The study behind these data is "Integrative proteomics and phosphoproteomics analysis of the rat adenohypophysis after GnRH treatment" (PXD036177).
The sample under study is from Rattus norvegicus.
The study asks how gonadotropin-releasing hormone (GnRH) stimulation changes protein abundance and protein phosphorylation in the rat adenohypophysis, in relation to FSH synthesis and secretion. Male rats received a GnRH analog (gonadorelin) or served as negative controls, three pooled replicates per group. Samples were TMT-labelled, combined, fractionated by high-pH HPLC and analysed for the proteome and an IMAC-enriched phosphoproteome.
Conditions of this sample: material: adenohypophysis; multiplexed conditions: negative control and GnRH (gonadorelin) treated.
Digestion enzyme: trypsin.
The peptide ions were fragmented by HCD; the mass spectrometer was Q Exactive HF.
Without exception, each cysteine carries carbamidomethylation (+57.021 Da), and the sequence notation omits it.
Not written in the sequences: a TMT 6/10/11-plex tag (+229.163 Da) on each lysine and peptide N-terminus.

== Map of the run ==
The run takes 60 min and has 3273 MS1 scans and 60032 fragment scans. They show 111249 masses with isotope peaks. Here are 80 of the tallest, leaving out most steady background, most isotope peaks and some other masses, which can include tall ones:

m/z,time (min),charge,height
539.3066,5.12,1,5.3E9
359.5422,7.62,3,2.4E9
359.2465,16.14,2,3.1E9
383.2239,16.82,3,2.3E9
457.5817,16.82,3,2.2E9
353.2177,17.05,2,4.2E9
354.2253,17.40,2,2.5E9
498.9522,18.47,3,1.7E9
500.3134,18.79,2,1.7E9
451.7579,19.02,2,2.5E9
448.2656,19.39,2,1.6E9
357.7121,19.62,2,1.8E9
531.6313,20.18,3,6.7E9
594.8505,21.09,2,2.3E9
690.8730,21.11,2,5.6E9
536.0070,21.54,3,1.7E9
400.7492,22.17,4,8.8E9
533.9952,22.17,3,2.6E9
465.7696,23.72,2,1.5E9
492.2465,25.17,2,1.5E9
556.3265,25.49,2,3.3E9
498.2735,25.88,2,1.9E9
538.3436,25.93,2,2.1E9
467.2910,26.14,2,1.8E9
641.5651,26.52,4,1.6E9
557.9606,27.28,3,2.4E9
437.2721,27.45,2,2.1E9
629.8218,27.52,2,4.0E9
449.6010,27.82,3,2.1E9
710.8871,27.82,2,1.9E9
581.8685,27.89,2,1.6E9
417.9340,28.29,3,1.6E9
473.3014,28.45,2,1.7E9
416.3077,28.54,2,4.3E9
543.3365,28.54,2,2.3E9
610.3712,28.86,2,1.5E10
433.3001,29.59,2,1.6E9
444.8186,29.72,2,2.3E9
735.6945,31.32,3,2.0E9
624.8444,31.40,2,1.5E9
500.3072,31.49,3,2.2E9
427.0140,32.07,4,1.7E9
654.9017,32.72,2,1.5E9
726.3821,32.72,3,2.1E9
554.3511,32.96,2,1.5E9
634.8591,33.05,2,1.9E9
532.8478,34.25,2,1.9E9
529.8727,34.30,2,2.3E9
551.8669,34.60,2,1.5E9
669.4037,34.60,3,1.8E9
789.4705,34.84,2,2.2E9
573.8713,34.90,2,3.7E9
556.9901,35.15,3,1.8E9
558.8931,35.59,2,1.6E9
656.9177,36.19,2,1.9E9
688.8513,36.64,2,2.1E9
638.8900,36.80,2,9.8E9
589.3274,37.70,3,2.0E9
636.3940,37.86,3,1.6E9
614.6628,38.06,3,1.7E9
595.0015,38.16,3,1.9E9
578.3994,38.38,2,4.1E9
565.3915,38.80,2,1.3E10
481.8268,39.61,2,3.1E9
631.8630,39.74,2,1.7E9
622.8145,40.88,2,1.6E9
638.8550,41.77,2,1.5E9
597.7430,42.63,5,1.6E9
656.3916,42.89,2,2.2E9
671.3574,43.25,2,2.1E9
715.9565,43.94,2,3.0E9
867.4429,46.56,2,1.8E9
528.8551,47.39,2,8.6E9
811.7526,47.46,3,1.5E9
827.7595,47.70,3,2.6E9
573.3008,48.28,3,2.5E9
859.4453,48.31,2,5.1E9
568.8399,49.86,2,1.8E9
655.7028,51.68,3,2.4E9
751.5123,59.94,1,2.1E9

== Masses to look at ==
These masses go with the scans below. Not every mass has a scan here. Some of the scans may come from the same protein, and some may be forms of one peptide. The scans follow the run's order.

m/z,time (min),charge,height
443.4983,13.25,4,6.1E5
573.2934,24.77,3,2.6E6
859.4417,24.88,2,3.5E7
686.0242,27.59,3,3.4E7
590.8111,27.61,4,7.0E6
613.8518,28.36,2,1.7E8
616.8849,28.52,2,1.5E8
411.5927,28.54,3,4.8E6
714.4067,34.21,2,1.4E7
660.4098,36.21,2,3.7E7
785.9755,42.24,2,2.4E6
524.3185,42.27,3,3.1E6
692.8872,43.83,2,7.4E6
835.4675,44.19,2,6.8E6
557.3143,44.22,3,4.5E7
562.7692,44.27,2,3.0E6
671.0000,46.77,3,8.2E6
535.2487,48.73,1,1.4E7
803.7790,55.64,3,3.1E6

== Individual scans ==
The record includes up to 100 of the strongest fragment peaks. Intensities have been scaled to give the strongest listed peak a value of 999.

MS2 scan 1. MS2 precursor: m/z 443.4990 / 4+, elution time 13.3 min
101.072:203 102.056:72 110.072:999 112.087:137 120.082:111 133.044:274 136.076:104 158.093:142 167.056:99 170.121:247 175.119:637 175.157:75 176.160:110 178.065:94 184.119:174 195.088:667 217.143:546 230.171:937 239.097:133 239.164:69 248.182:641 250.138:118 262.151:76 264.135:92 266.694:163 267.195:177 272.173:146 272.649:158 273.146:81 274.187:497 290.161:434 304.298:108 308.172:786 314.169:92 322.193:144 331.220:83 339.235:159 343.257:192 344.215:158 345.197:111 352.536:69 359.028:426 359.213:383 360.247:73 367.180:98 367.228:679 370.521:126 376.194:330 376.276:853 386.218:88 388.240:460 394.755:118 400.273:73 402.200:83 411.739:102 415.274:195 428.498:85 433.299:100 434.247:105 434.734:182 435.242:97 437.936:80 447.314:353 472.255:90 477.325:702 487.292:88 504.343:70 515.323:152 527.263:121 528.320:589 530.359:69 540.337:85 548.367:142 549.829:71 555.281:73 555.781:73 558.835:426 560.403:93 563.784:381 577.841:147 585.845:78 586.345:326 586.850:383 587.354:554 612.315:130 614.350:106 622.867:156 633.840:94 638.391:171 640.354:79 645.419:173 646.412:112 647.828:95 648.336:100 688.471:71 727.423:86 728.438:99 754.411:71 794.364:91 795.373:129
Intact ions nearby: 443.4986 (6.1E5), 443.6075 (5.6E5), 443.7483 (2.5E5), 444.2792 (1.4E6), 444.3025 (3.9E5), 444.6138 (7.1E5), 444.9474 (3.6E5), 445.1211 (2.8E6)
Top candidate: HCQSLRDPATK
Probability: 99%
Source protein: Katanin p60 ATPase-containing subunit A-like 1 (Katnal1, Q5XIK7)
Identified fragments:
m/z 110.072: immonium H
m/z 230.171: tag ion
m/z 376.276: y1
m/z 477.325: y2
m/z 367.228: b1
m/z 558.835: y8^2+
m/z 563.784: b7^2+
m/z 376.194: b7^3+
m/z 133.044: immonium C(cam)
m/z 101.072: immonium Q
m/z 184.119: b1^2+
m/z 645.419: y4
m/z 339.235: a1
m/z 622.867: y9^2+
m/z 515.323: y7^2+
m/z 548.367: y3
m/z 112.087: immonium R-NH3
m/z 612.315: b8^2+
m/z 527.263: b2
m/z 614.350: y9-NH3^2+
m/z 647.828: b9^2+
m/z 264.135: b2^2+
m/z 472.255: SLRD internal
m/z 555.781: b7-NH3^2+ isotope
m/z 555.281: b7-NH3^2+
m/z 549.829: y8-H2O^2+
m/z 530.359: y3-H2O
m/z 239.164: y2^2+

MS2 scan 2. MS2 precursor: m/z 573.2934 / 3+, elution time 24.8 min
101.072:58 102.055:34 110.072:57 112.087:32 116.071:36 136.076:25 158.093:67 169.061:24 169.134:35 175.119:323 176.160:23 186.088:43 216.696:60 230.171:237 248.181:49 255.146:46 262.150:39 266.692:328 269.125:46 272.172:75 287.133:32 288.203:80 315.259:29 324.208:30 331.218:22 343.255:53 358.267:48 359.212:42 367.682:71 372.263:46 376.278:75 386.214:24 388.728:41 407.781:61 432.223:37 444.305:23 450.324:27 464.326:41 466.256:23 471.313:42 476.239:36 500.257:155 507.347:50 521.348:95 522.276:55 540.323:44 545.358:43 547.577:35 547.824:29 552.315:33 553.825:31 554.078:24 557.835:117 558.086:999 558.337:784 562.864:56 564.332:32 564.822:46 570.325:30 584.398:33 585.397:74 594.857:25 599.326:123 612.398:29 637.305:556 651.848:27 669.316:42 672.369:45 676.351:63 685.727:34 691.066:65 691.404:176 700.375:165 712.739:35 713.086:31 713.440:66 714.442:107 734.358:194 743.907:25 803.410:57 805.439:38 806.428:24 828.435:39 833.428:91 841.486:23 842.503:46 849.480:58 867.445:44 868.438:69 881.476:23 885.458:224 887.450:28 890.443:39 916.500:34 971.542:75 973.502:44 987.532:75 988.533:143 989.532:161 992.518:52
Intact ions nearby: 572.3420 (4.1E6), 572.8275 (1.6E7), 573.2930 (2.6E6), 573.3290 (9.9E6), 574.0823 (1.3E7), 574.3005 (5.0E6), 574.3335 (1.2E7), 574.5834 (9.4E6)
Top candidate: EYDPVGQTVNNPR
Probability: 90%
Source protein: Exportin-2 (Cse1l, A0ABK0L107)
Identified fragments:
m/z 637.305: b3
m/z 175.119: y1
m/z 230.171: tag ion
m/z 885.458: y8
m/z 734.358: b4
m/z 700.375: y6
m/z 500.257: y4
m/z 599.326: y5
m/z 833.428: b5
m/z 272.172: y2
m/z 868.438: y8-NH3
m/z 158.093: y1-NH3
m/z 101.072: immonium Q
m/z 522.276: b2
m/z 269.125: GQT-H2O internal
m/z 255.146: y2-NH3
m/z 867.445: y8-H2O
m/z 359.212: b1
m/z 890.443: b6
m/z 828.435: y7
m/z 102.055: immonium E
m/z 287.133: GQT internal
m/z 112.087: immonium R-NH3
m/z 136.076: immonium Y
m/z 386.214: y3
m/z 331.218: a1

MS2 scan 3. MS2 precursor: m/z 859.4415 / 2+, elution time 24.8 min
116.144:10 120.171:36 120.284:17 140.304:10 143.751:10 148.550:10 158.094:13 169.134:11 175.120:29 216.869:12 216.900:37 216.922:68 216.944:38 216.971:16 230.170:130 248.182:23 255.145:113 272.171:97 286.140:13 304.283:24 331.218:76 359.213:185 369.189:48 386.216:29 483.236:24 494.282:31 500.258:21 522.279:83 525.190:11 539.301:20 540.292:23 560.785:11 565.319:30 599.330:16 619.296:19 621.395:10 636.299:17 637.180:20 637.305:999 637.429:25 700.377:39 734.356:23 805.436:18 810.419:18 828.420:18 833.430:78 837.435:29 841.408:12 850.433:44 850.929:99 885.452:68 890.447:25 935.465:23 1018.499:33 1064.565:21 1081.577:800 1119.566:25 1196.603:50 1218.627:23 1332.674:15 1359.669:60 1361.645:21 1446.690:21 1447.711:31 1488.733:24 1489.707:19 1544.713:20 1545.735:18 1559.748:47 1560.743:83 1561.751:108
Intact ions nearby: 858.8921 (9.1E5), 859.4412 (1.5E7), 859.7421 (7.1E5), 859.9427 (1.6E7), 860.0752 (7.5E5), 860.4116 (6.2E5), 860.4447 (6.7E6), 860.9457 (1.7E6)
Same neutral mass as scan 2, in a different charge state and at about the same time. The peaks in common include scan 2's b6, y1, y2, y3, y4, y5, y6 and y8.
Top candidate: EYDPVGQTVNNPR
Probability: 99%
Source protein: Exportin-2 (Cse1l, A0ABK0L107)
Identified fragments:
m/z 637.305: b3
m/z 1081.577: y10
m/z 359.213: b1
m/z 230.170: tag ion
m/z 255.145: y2-NH3
m/z 850.929: parent-NH3^2+
m/z 272.171: y2
m/z 522.279: b2
m/z 833.430: b5
m/z 331.218: a1
m/z 885.452: y8
m/z 1359.669: y12
m/z 1196.603: y11
m/z 369.189: y3-NH3
m/z 850.433: parent-H2O^2+
m/z 700.377: y6
m/z 1018.499: b7
m/z 494.282: a2
m/z 386.216: y3
m/z 175.120: y1
m/z 1119.566: b8
m/z 890.447: b6
m/z 483.236: y4-NH3
m/z 1218.627: b9
m/z 734.356: b4
m/z 1446.690: b11
m/z 1064.565: y10-NH3
m/z 500.258: y4
m/z 619.296: b3-H2O
m/z 805.436: a5
m/z 810.419: y7-H2O
m/z 599.330: y5
m/z 1332.674: b10
m/z 158.094: y1-NH3

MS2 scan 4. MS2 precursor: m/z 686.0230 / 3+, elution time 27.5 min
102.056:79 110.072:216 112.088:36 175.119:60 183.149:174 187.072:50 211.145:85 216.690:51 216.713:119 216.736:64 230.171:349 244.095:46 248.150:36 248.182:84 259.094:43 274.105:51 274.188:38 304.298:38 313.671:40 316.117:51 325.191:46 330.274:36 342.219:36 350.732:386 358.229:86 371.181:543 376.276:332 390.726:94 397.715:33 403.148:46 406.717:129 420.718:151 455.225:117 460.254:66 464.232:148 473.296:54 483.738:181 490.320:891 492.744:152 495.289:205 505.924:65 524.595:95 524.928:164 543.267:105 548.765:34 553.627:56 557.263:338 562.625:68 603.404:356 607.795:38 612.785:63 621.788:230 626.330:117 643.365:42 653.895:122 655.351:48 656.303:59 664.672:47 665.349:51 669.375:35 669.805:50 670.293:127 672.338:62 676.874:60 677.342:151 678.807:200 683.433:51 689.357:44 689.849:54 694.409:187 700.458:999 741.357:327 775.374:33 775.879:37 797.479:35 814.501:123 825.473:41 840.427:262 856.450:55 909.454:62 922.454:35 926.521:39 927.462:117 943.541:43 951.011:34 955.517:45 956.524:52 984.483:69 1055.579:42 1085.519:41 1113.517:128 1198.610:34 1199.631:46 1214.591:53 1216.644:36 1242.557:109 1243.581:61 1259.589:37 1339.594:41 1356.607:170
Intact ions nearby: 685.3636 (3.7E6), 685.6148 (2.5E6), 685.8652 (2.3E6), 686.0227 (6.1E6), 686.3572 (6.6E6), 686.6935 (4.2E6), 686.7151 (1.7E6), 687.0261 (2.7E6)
Top candidate: QHMDVSGEENPLNK
Probability: 99%
Source protein: Aminopeptidase B (Rnpep, O09175)
Identified fragments:
m/z 700.458: y4
m/z 490.320: y2
m/z 371.181: b4^2+
m/z 350.732: y4^2+
m/z 603.404: y3
m/z 230.171: tag ion
m/z 557.263: b8^2+
m/z 376.276: y1
m/z 741.357: b4
m/z 840.427: b5
m/z 621.788: b9^2+
m/z 110.072: immonium H
m/z 495.289: b2
m/z 678.807: b10^2+
m/z 483.738: b7-H2O^2+
m/z 183.149: PL-CO internal
m/z 1356.607: b10
m/z 492.744: b7^2+
m/z 420.718: b5^2+
m/z 464.232: b6^2+
m/z 1113.517: b8
m/z 670.293: b10-NH3^2+
m/z 814.501: y5
m/z 455.225: b6-H2O^2+
m/z 626.330: b3
m/z 927.462: b6
m/z 1242.557: b9
m/z 358.229: b1
m/z 211.145: PL internal
m/z 102.056: immonium E
m/z 984.483: b7
m/z 612.785: b9-H2O^2+
m/z 909.454: b6-H2O
m/z 473.296: y2-NH3
m/z 683.433: y4-NH3
m/z 274.105: SGE internal
m/z 316.117: GEE internal
m/z 187.072: GE internal
m/z 669.805: b10-H2O^2+
m/z 403.148: SGEE internal
m/z 244.095: EN internal
m/z 259.094: EE internal
m/z 943.541: y6
m/z 1339.594: b10-NH3
m/z 313.671: b3^2+
m/z 926.521: y6-NH3
m/z 342.219: y4-NH3^2+
m/z 1216.644: y9
m/z 248.150: b2^2+
m/z 797.479: y5-NH3

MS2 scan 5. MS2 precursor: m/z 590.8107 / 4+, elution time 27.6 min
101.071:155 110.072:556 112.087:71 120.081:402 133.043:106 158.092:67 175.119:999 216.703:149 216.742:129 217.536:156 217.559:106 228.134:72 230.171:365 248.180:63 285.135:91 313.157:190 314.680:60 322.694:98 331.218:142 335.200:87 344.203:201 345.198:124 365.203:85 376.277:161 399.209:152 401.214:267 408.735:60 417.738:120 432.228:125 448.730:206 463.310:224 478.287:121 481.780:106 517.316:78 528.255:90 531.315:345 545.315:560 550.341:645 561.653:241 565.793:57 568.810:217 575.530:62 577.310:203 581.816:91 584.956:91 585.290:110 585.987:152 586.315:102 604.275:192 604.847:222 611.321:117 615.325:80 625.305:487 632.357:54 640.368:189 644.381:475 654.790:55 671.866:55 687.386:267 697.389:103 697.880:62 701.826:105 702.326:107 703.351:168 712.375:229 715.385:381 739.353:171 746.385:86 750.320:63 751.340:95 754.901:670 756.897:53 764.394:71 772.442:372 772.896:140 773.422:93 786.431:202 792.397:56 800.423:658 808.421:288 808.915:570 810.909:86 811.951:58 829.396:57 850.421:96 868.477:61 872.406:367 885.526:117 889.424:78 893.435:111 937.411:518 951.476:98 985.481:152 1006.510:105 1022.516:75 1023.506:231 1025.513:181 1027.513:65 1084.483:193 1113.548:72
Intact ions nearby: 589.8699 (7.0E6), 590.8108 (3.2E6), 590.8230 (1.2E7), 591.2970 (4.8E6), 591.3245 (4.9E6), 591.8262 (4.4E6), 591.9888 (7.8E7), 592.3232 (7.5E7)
Top candidate: KNCTVFANDLNPESHR
Probability: 99%
Source protein: tRNA (guanine(37)-N1)-methyltransferase (Trmt5, A6HC55)
Identified fragments:
m/z 175.119: y1
m/z 754.901: b9^2+
m/z 110.072: immonium H
m/z 625.305: y5
m/z 120.081: immonium F
m/z 230.171: tag ion
m/z 531.315: b5^2+
m/z 604.847: b6^2+
m/z 313.157: y5^2+
m/z 640.368: b7^2+
m/z 739.353: y6
m/z 399.209: y3
m/z 432.228: VFAN internal
m/z 133.043: immonium C(cam)
m/z 481.780: b4^2+
m/z 697.389: b8^2+
m/z 586.315: parent-H2O^4+
m/z 528.255: y4
m/z 746.385: b9-NH3^2+
m/z 112.087: immonium R-NH3
m/z 158.092: y1-NH3
m/z 868.477: b11^2+

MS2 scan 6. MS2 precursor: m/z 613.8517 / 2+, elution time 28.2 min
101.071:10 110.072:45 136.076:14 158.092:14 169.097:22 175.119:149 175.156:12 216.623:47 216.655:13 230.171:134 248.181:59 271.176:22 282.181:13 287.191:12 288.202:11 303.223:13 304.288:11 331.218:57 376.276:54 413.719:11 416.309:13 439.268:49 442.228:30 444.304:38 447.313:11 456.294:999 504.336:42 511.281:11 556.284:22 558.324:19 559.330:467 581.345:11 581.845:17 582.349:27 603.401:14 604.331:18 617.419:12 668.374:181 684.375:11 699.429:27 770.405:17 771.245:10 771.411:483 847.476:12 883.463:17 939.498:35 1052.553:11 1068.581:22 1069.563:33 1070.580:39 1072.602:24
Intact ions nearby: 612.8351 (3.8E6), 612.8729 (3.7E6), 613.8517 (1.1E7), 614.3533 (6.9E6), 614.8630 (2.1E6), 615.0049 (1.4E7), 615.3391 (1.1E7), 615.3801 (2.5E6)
Top candidate: TLDPDPAIR
Probability: 90%
Source protein: Exportin-2 (Cse1l, A0ABK0L107)
Identified fragments:
m/z 456.294: y4
m/z 771.411: b5
m/z 559.330: b3
m/z 668.374: y6
m/z 175.119: y1
m/z 230.171: tag ion
m/z 331.218: b1
m/z 439.268: y4-NH3
m/z 444.304: b2
m/z 939.498: b7
m/z 271.176: y2-NH3
m/z 169.097: PA internal
m/z 158.092: y1-NH3
m/z 416.309: a2
m/z 282.181: PAI internal
m/z 303.223: a1
m/z 288.202: y2

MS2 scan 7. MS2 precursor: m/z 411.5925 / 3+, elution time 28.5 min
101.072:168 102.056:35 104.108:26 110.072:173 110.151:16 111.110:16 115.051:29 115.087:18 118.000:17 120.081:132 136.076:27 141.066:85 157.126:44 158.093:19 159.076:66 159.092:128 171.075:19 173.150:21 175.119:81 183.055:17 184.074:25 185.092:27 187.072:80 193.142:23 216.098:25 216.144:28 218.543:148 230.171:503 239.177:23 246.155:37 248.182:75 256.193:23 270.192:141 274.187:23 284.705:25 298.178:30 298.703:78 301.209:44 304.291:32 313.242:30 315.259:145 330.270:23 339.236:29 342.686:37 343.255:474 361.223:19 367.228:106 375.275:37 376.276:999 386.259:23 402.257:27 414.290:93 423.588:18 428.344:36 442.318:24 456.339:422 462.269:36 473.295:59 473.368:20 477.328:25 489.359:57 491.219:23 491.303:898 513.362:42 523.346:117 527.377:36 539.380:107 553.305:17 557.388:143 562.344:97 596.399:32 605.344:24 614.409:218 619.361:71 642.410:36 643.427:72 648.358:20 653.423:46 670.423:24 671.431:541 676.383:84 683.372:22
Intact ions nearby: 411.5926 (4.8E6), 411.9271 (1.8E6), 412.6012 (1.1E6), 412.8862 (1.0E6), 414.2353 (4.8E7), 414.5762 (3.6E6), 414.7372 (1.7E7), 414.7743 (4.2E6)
Top candidate: ILTGGADK
Probability: 99%
Source protein: Pre-mRNA-processing factor 19 (Prpf19, Q9JMJ4)
Identified fragments:
m/z 376.276: y1
m/z 491.303: y2
m/z 671.431: b5
m/z 230.171: tag ion
m/z 343.255: b1
m/z 456.339: b2
m/z 614.409: b4
m/z 315.259: a1
m/z 557.388: b3
m/z 539.380: b3-H2O
m/z 562.344: y3
m/z 141.066: TG-H2O internal
m/z 676.383: y5
m/z 187.072: AD internal
m/z 619.361: y4
m/z 159.076: TG internal
m/z 473.295: y2-H2O
m/z 653.423: b5-H2O
m/z 246.155: y2^2+
m/z 428.344: a2
m/z 596.399: b4-H2O
m/z 115.051: GG internal
m/z 216.098: TGG internal

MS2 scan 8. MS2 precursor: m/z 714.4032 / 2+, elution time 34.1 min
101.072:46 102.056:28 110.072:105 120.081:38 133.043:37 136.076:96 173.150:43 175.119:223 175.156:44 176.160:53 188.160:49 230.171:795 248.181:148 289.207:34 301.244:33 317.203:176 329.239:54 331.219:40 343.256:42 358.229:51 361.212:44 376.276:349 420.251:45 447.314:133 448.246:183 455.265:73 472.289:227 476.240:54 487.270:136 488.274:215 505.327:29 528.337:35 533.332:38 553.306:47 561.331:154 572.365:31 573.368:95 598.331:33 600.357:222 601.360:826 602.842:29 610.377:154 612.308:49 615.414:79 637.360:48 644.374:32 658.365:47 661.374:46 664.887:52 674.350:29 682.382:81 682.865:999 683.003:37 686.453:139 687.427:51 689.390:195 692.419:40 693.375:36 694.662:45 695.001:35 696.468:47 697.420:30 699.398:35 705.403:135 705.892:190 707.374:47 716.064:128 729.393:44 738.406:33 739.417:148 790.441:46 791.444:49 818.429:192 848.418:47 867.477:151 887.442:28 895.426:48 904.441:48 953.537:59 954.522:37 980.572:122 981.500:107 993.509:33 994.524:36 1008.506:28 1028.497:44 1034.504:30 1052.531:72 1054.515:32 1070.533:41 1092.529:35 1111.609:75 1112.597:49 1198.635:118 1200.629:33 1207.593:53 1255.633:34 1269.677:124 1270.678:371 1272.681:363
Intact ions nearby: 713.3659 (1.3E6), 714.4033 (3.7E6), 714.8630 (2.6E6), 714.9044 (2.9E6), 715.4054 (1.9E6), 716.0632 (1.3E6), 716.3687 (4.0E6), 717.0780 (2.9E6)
Top candidate: SMLQEYAK
Probability: 99%
Source protein: Exportin-2 (Cse1l, A0ABK0L107)
Identified fragments:
m/z 230.171: tag ion
m/z 376.276: y1
m/z 689.390: b4
m/z 818.429: b5
m/z 705.892: parent-NH3^2+
m/z 448.246: b2
m/z 317.203: b1
m/z 561.331: b3
m/z 610.377: y3
m/z 867.477: y5
m/z 739.417: y4
m/z 705.403: parent-H2O^2+
m/z 447.314: y2
m/z 980.572: y6
m/z 981.500: b6
m/z 136.076: immonium Y
m/z 1111.609: y7
m/z 1052.531: b7
m/z 790.441: a5
m/z 101.072: immonium Q
m/z 420.251: a2
m/z 361.212: y4-H2O^2+
m/z 533.332: a3
m/z 289.207: a1
m/z 1034.504: b7-H2O
m/z 102.056: immonium E

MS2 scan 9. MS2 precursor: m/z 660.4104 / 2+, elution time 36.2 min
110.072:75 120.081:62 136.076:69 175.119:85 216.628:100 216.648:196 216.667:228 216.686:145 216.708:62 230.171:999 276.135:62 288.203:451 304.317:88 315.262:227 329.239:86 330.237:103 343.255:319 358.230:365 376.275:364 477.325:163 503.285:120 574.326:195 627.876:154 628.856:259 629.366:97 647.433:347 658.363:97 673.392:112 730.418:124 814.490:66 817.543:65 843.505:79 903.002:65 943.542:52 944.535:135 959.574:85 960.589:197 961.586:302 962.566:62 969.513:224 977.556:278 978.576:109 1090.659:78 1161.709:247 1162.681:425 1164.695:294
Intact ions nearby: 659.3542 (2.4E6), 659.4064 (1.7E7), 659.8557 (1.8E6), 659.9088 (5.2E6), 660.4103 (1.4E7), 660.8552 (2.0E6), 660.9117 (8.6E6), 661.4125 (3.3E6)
Top candidate: ICAVGITK
Probability: 99%
Source protein: Exportin-2 (Cse1l, A0ABK0L107)
Identified fragments:
m/z 230.171: tag ion
m/z 376.275: y1
m/z 647.433: y4
m/z 343.255: b1
m/z 977.556: y7
m/z 315.262: a1
m/z 574.326: b3
m/z 477.325: y2
m/z 944.535: b7
m/z 730.418: b5
m/z 503.285: b2
m/z 673.392: b4
m/z 843.505: b6
m/z 817.543: y6

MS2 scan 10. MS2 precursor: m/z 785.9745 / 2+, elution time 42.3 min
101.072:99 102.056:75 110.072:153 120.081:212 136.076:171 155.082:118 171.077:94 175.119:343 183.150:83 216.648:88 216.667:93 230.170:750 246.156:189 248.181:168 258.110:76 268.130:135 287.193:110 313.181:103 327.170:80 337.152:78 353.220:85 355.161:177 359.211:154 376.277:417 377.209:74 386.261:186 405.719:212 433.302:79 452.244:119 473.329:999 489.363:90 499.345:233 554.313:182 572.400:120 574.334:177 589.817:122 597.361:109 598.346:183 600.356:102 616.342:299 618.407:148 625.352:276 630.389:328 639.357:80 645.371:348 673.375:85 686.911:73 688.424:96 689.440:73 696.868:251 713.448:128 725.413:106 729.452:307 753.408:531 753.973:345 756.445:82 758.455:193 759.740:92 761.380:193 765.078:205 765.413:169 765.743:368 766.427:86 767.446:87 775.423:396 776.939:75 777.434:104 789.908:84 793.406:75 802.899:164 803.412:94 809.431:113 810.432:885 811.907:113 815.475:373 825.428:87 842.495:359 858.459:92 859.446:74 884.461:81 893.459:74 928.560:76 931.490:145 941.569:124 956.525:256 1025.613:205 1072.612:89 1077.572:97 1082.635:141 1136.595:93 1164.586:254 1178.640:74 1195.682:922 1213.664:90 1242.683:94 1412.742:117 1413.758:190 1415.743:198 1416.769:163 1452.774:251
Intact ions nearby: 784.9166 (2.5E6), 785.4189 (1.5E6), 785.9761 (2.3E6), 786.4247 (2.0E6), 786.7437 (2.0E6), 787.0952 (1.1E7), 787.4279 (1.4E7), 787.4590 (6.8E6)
Top candidate: GVLMVGPPGTGK
Probability: 99%
Source protein: Katanin p60 ATPase-containing subunit A-like 1 (Katnal1, Q5XIK7) (or a close relative)
Identified fragments:
m/z 1195.682: b11
m/z 230.170: tag ion
m/z 376.277: y1
m/z 842.495: y7
m/z 630.389: b4
m/z 729.452: b5
m/z 499.345: b3
m/z 386.261: b2
m/z 574.334: y4-NH3
m/z 941.569: y8
m/z 287.193: b1
m/z 688.424: y5
m/z 1072.612: y9
m/z 433.302: y2

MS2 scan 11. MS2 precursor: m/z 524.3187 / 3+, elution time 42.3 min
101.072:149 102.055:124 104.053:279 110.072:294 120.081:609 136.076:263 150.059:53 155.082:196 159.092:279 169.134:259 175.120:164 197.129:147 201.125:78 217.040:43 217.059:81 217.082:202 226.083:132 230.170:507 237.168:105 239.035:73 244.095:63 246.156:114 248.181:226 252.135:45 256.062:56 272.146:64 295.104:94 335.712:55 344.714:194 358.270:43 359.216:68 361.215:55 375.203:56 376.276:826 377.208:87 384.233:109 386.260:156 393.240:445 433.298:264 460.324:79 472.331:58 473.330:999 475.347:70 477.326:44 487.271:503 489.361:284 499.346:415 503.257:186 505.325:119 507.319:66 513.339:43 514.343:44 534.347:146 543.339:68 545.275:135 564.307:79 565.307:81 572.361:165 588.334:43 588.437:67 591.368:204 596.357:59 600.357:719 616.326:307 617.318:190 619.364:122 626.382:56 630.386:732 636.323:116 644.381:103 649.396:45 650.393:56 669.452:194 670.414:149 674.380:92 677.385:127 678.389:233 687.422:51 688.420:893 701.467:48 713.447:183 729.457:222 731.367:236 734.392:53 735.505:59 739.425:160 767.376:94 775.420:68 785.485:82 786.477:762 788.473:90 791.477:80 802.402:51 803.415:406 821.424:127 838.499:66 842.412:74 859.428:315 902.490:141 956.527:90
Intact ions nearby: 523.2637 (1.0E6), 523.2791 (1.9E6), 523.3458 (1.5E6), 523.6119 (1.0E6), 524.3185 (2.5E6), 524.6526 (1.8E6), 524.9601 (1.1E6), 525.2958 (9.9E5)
Same neutral mass as scan 10, at another charge and at about the same time. Shared peaks include scan 10's b2, b3, b4, b5, y1, y2 and y5.
Top candidate: GVLMVGPPGTGK
Probability: 99%
Source protein: Katanin p60 ATPase-containing subunit A-like 1 (Katnal1, Q5XIK7) (or a close relative)
Identified fragments:
m/z 688.420: y5
m/z 376.276: y1
m/z 786.477: b6
m/z 630.386: b4
m/z 230.170: tag ion
m/z 393.240: y6^2+
m/z 499.346: b3
m/z 104.053: immonium M
m/z 433.298: y2
m/z 729.457: b5
m/z 591.368: y4
m/z 344.714: y5^2+
m/z 386.260: b2
m/z 670.414: y5-H2O
m/z 534.347: y3
m/z 384.233: y6-H2O^2+
m/z 335.712: y5-H2O^2+
m/z 252.135: GPP internal
m/z 358.270: a2
Probable second peptide in the scan: EQLIQDLQEAR, charge 3, m/z 524.63; its peaks: y1 175.120, y2 246.156, b2 487.271, y4 503.257, b3 600.357, b4 713.447, y6 731.367, y7 859.428, b6 956.527

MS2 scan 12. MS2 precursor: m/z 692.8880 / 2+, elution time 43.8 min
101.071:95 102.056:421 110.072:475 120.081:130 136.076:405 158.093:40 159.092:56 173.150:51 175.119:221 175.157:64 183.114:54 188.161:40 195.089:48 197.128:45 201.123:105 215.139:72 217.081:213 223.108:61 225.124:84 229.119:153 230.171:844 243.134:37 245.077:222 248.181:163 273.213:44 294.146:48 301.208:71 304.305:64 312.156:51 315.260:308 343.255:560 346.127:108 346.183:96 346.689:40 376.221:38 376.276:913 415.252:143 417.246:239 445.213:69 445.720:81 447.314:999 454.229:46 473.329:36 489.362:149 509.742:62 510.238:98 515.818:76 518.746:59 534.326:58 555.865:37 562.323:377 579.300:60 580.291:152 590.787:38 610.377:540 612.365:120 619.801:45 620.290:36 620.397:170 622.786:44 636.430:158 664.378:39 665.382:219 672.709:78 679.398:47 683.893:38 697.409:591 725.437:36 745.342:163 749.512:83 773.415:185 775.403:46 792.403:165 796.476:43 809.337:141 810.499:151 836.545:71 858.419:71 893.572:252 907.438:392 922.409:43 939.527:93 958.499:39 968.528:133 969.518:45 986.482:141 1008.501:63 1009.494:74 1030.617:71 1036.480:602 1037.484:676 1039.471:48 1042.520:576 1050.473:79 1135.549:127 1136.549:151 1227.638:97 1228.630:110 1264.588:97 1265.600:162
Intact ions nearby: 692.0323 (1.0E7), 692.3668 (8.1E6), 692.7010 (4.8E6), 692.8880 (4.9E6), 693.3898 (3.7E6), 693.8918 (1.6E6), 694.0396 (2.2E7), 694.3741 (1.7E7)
Top candidate: LPGDLAGDLER
Probability: 99%
Source protein: StAR-related lipid transfer protein 3 (Stard3, A0A9K3Y7H2)
Identified fragments:
m/z 230.171: tag ion
m/z 1042.520: y10
m/z 343.255: b1
m/z 102.056: immonium E
m/z 315.260: a1
m/z 417.246: y3
m/z 175.119: y1
m/z 773.415: y7
m/z 968.528: b8
m/z 796.476: b6
m/z 158.093: y1-NH3
m/z 725.437: b5

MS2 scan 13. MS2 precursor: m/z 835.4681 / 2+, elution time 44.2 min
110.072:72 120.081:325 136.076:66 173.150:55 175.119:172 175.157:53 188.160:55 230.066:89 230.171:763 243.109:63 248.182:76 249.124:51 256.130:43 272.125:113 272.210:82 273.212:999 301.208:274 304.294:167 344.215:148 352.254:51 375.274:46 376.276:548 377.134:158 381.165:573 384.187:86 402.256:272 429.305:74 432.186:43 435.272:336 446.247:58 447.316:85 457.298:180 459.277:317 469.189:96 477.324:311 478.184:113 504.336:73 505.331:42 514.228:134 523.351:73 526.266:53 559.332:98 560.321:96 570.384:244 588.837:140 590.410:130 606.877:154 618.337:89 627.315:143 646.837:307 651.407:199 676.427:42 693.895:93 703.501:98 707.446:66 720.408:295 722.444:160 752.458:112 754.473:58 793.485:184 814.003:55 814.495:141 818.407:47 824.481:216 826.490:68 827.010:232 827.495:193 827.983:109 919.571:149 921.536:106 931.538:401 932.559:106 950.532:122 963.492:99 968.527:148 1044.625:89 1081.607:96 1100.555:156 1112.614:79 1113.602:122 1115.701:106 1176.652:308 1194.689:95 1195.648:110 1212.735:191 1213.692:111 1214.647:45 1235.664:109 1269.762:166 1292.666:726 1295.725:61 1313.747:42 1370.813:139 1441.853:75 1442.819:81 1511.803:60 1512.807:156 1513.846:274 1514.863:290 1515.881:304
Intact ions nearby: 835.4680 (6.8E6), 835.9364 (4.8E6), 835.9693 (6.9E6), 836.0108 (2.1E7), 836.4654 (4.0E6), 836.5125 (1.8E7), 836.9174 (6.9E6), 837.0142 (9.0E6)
Top candidate: NLLHQDAVDLFR
Probability: 99%
Source protein: Synaptojanin-2-binding protein (Synj2bp, Q9WVJ4)
Identified fragments:
m/z 230.171: tag ion
m/z 435.272: y3
m/z 120.081: immonium F
m/z 720.408: y6
m/z 570.384: b3
m/z 457.298: b2
m/z 175.119: y1
m/z 1100.555: y9
m/z 344.215: b1
m/z 950.532: b6
m/z 1235.664: b9
m/z 963.492: y8
m/z 618.337: b9^2+
m/z 429.305: a2
m/z 110.072: immonium H
m/z 707.446: b4
m/z 818.407: y7-NH3

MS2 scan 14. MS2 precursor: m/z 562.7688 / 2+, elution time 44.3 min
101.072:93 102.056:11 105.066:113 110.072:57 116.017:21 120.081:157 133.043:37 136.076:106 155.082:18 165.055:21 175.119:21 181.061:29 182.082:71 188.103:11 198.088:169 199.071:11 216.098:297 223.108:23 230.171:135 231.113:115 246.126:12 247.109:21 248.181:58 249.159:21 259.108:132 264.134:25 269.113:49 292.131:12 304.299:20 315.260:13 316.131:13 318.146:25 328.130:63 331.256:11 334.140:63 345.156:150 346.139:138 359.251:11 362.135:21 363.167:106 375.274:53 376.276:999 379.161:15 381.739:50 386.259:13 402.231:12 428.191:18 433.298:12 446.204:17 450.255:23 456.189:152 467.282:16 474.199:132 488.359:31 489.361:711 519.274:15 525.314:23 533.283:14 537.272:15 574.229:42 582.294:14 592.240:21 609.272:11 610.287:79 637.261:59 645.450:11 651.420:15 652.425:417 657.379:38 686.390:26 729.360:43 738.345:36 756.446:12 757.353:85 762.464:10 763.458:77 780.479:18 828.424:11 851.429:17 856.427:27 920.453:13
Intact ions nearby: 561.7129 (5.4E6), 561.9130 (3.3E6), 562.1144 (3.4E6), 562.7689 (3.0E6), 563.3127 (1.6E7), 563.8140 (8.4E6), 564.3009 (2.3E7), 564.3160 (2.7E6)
Top candidate: GYCFVSY
Probability: 50%
Source protein: Aminopeptidase B (Rnpep, O09175), if the peptide is right
Identified fragments:
m/z 120.081: immonium F
m/z 230.171: tag ion
m/z 136.076: immonium Y
m/z 757.353: b4
m/z 610.287: b3
m/z 182.082: y1
m/z 269.113: y2
m/z 729.360: a4
m/z 133.043: immonium C(cam)
m/z 856.427: b5
m/z 450.255: b2
m/z 582.294: a3
m/z 828.424: a5

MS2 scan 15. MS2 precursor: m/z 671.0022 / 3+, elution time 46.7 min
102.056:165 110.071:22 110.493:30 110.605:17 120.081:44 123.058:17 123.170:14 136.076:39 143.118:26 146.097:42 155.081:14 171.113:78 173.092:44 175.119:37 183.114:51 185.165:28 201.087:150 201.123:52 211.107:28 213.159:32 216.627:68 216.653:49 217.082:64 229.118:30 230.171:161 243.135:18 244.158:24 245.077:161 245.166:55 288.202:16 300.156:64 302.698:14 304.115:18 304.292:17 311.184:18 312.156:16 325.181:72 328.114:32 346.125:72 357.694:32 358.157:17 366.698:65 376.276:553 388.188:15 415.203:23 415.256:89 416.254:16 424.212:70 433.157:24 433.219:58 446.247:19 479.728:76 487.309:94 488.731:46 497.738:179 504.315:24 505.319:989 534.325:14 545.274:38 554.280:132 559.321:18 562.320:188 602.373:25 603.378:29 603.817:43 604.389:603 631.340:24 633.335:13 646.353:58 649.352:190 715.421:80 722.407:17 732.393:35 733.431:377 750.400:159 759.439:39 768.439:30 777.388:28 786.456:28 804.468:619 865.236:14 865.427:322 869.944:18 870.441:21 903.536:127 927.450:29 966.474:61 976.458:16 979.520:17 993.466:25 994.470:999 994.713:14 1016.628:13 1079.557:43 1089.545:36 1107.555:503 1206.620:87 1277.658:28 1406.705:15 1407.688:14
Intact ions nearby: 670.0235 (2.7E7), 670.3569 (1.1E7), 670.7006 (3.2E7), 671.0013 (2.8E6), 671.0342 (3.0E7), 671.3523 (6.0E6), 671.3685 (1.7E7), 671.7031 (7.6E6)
Top candidate: QGFSTMPEAEASVRDR as its M+1 isotope
Probability: 65%
Source protein: tRNA (guanine(37)-N1)-methyltransferase (Trmt5, A6HC55), if the peptide is right
Identified fragments:
m/z 649.352: b4
m/z 562.320: b3
m/z 102.056: immonium E
m/z 230.171: tag ion
m/z 750.400: b5
m/z 120.081: immonium F
m/z 175.119: y1
m/z 732.393: b5-H2O
m/z 631.340: b4-H2O
m/z 446.247: y3
m/z 722.407: a5
m/z 534.325: a3

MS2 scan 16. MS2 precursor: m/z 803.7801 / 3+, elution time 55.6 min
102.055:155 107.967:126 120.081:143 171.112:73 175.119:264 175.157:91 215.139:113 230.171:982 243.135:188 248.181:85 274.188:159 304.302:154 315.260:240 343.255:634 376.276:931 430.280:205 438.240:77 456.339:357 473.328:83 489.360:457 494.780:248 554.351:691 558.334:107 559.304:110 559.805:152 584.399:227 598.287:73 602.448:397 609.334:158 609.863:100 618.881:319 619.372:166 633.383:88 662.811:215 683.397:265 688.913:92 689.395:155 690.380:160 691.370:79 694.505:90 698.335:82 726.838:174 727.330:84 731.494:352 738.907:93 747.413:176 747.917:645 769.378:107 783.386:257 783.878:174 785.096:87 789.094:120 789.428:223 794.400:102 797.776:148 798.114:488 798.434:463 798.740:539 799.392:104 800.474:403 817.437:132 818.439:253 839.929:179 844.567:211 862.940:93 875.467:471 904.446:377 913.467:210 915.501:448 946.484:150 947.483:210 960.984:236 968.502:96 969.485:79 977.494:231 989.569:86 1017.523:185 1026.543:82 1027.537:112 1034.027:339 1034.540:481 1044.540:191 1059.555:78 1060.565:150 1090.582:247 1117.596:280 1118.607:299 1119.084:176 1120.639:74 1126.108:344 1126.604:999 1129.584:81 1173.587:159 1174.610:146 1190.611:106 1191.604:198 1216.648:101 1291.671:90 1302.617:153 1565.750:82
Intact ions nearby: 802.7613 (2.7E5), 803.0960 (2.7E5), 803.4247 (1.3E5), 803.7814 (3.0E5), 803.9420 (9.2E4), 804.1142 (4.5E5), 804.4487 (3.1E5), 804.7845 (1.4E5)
Top candidate: none found

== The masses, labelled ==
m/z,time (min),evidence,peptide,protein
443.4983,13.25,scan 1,HCQSLRDPATK,Katnal1
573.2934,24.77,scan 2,EYDPVGQTVNNPR,Cse1l
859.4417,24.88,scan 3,EYDPVGQTVNNPR,Cse1l
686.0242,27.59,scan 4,QHMDVSGEENPLNK,Rnpep
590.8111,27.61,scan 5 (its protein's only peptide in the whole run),KNCTVFANDLNPESHR,Trmt5 (rests on one peptide)
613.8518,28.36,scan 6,TLDPDPAIR,Cse1l
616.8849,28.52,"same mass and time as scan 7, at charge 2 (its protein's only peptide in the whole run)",ILTGGADK,Prpf19 (rests on one peptide)
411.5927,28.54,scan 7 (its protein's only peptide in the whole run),ILTGGADK,Prpf19 (rests on one peptide)
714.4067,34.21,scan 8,SMLQEYAK,Cse1l
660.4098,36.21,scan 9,ICAVGITK,Cse1l
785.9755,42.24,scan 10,GVLMVGPPGTGK,Katnal1 (or a close relative)
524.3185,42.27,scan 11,GVLMVGPPGTGK,Katnal1 (or a close relative)
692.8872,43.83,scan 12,LPGDLAGDLER,Stard3
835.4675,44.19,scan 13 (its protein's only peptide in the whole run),NLLHQDAVDLFR,Synj2bp (rests on one peptide)
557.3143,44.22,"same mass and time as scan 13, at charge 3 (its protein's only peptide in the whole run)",NLLHQDAVDLFR,Synj2bp (rests on one peptide)
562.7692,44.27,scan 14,GYCFVSY (only a guess),"Rnpep, if the peptide is right"
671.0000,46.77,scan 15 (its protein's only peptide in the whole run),QGFSTMPEAEASVRDR as its M+1 isotope (uncertain),"Trmt5, if the peptide is right (rests on one peptide)"
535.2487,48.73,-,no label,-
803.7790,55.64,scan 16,no label,-

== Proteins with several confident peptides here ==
- Scans 1, 10 and 11: 2 peptides of Katanin p60 ATPase-containing subunit A-like 1 (Katnal1, Q5XIK7). These scans cover residues 39-49 and 241-252 of its 488 residues. 1 of the peptides could also come from a close relative.
- Scans 2, 3, 6, 8 and 9: 4 peptides of Exportin-2 (Cse1l, A0ABK0L107). These scans cover residues 18-26, 411-418, 841-848 and 913-925 of its 978 residues.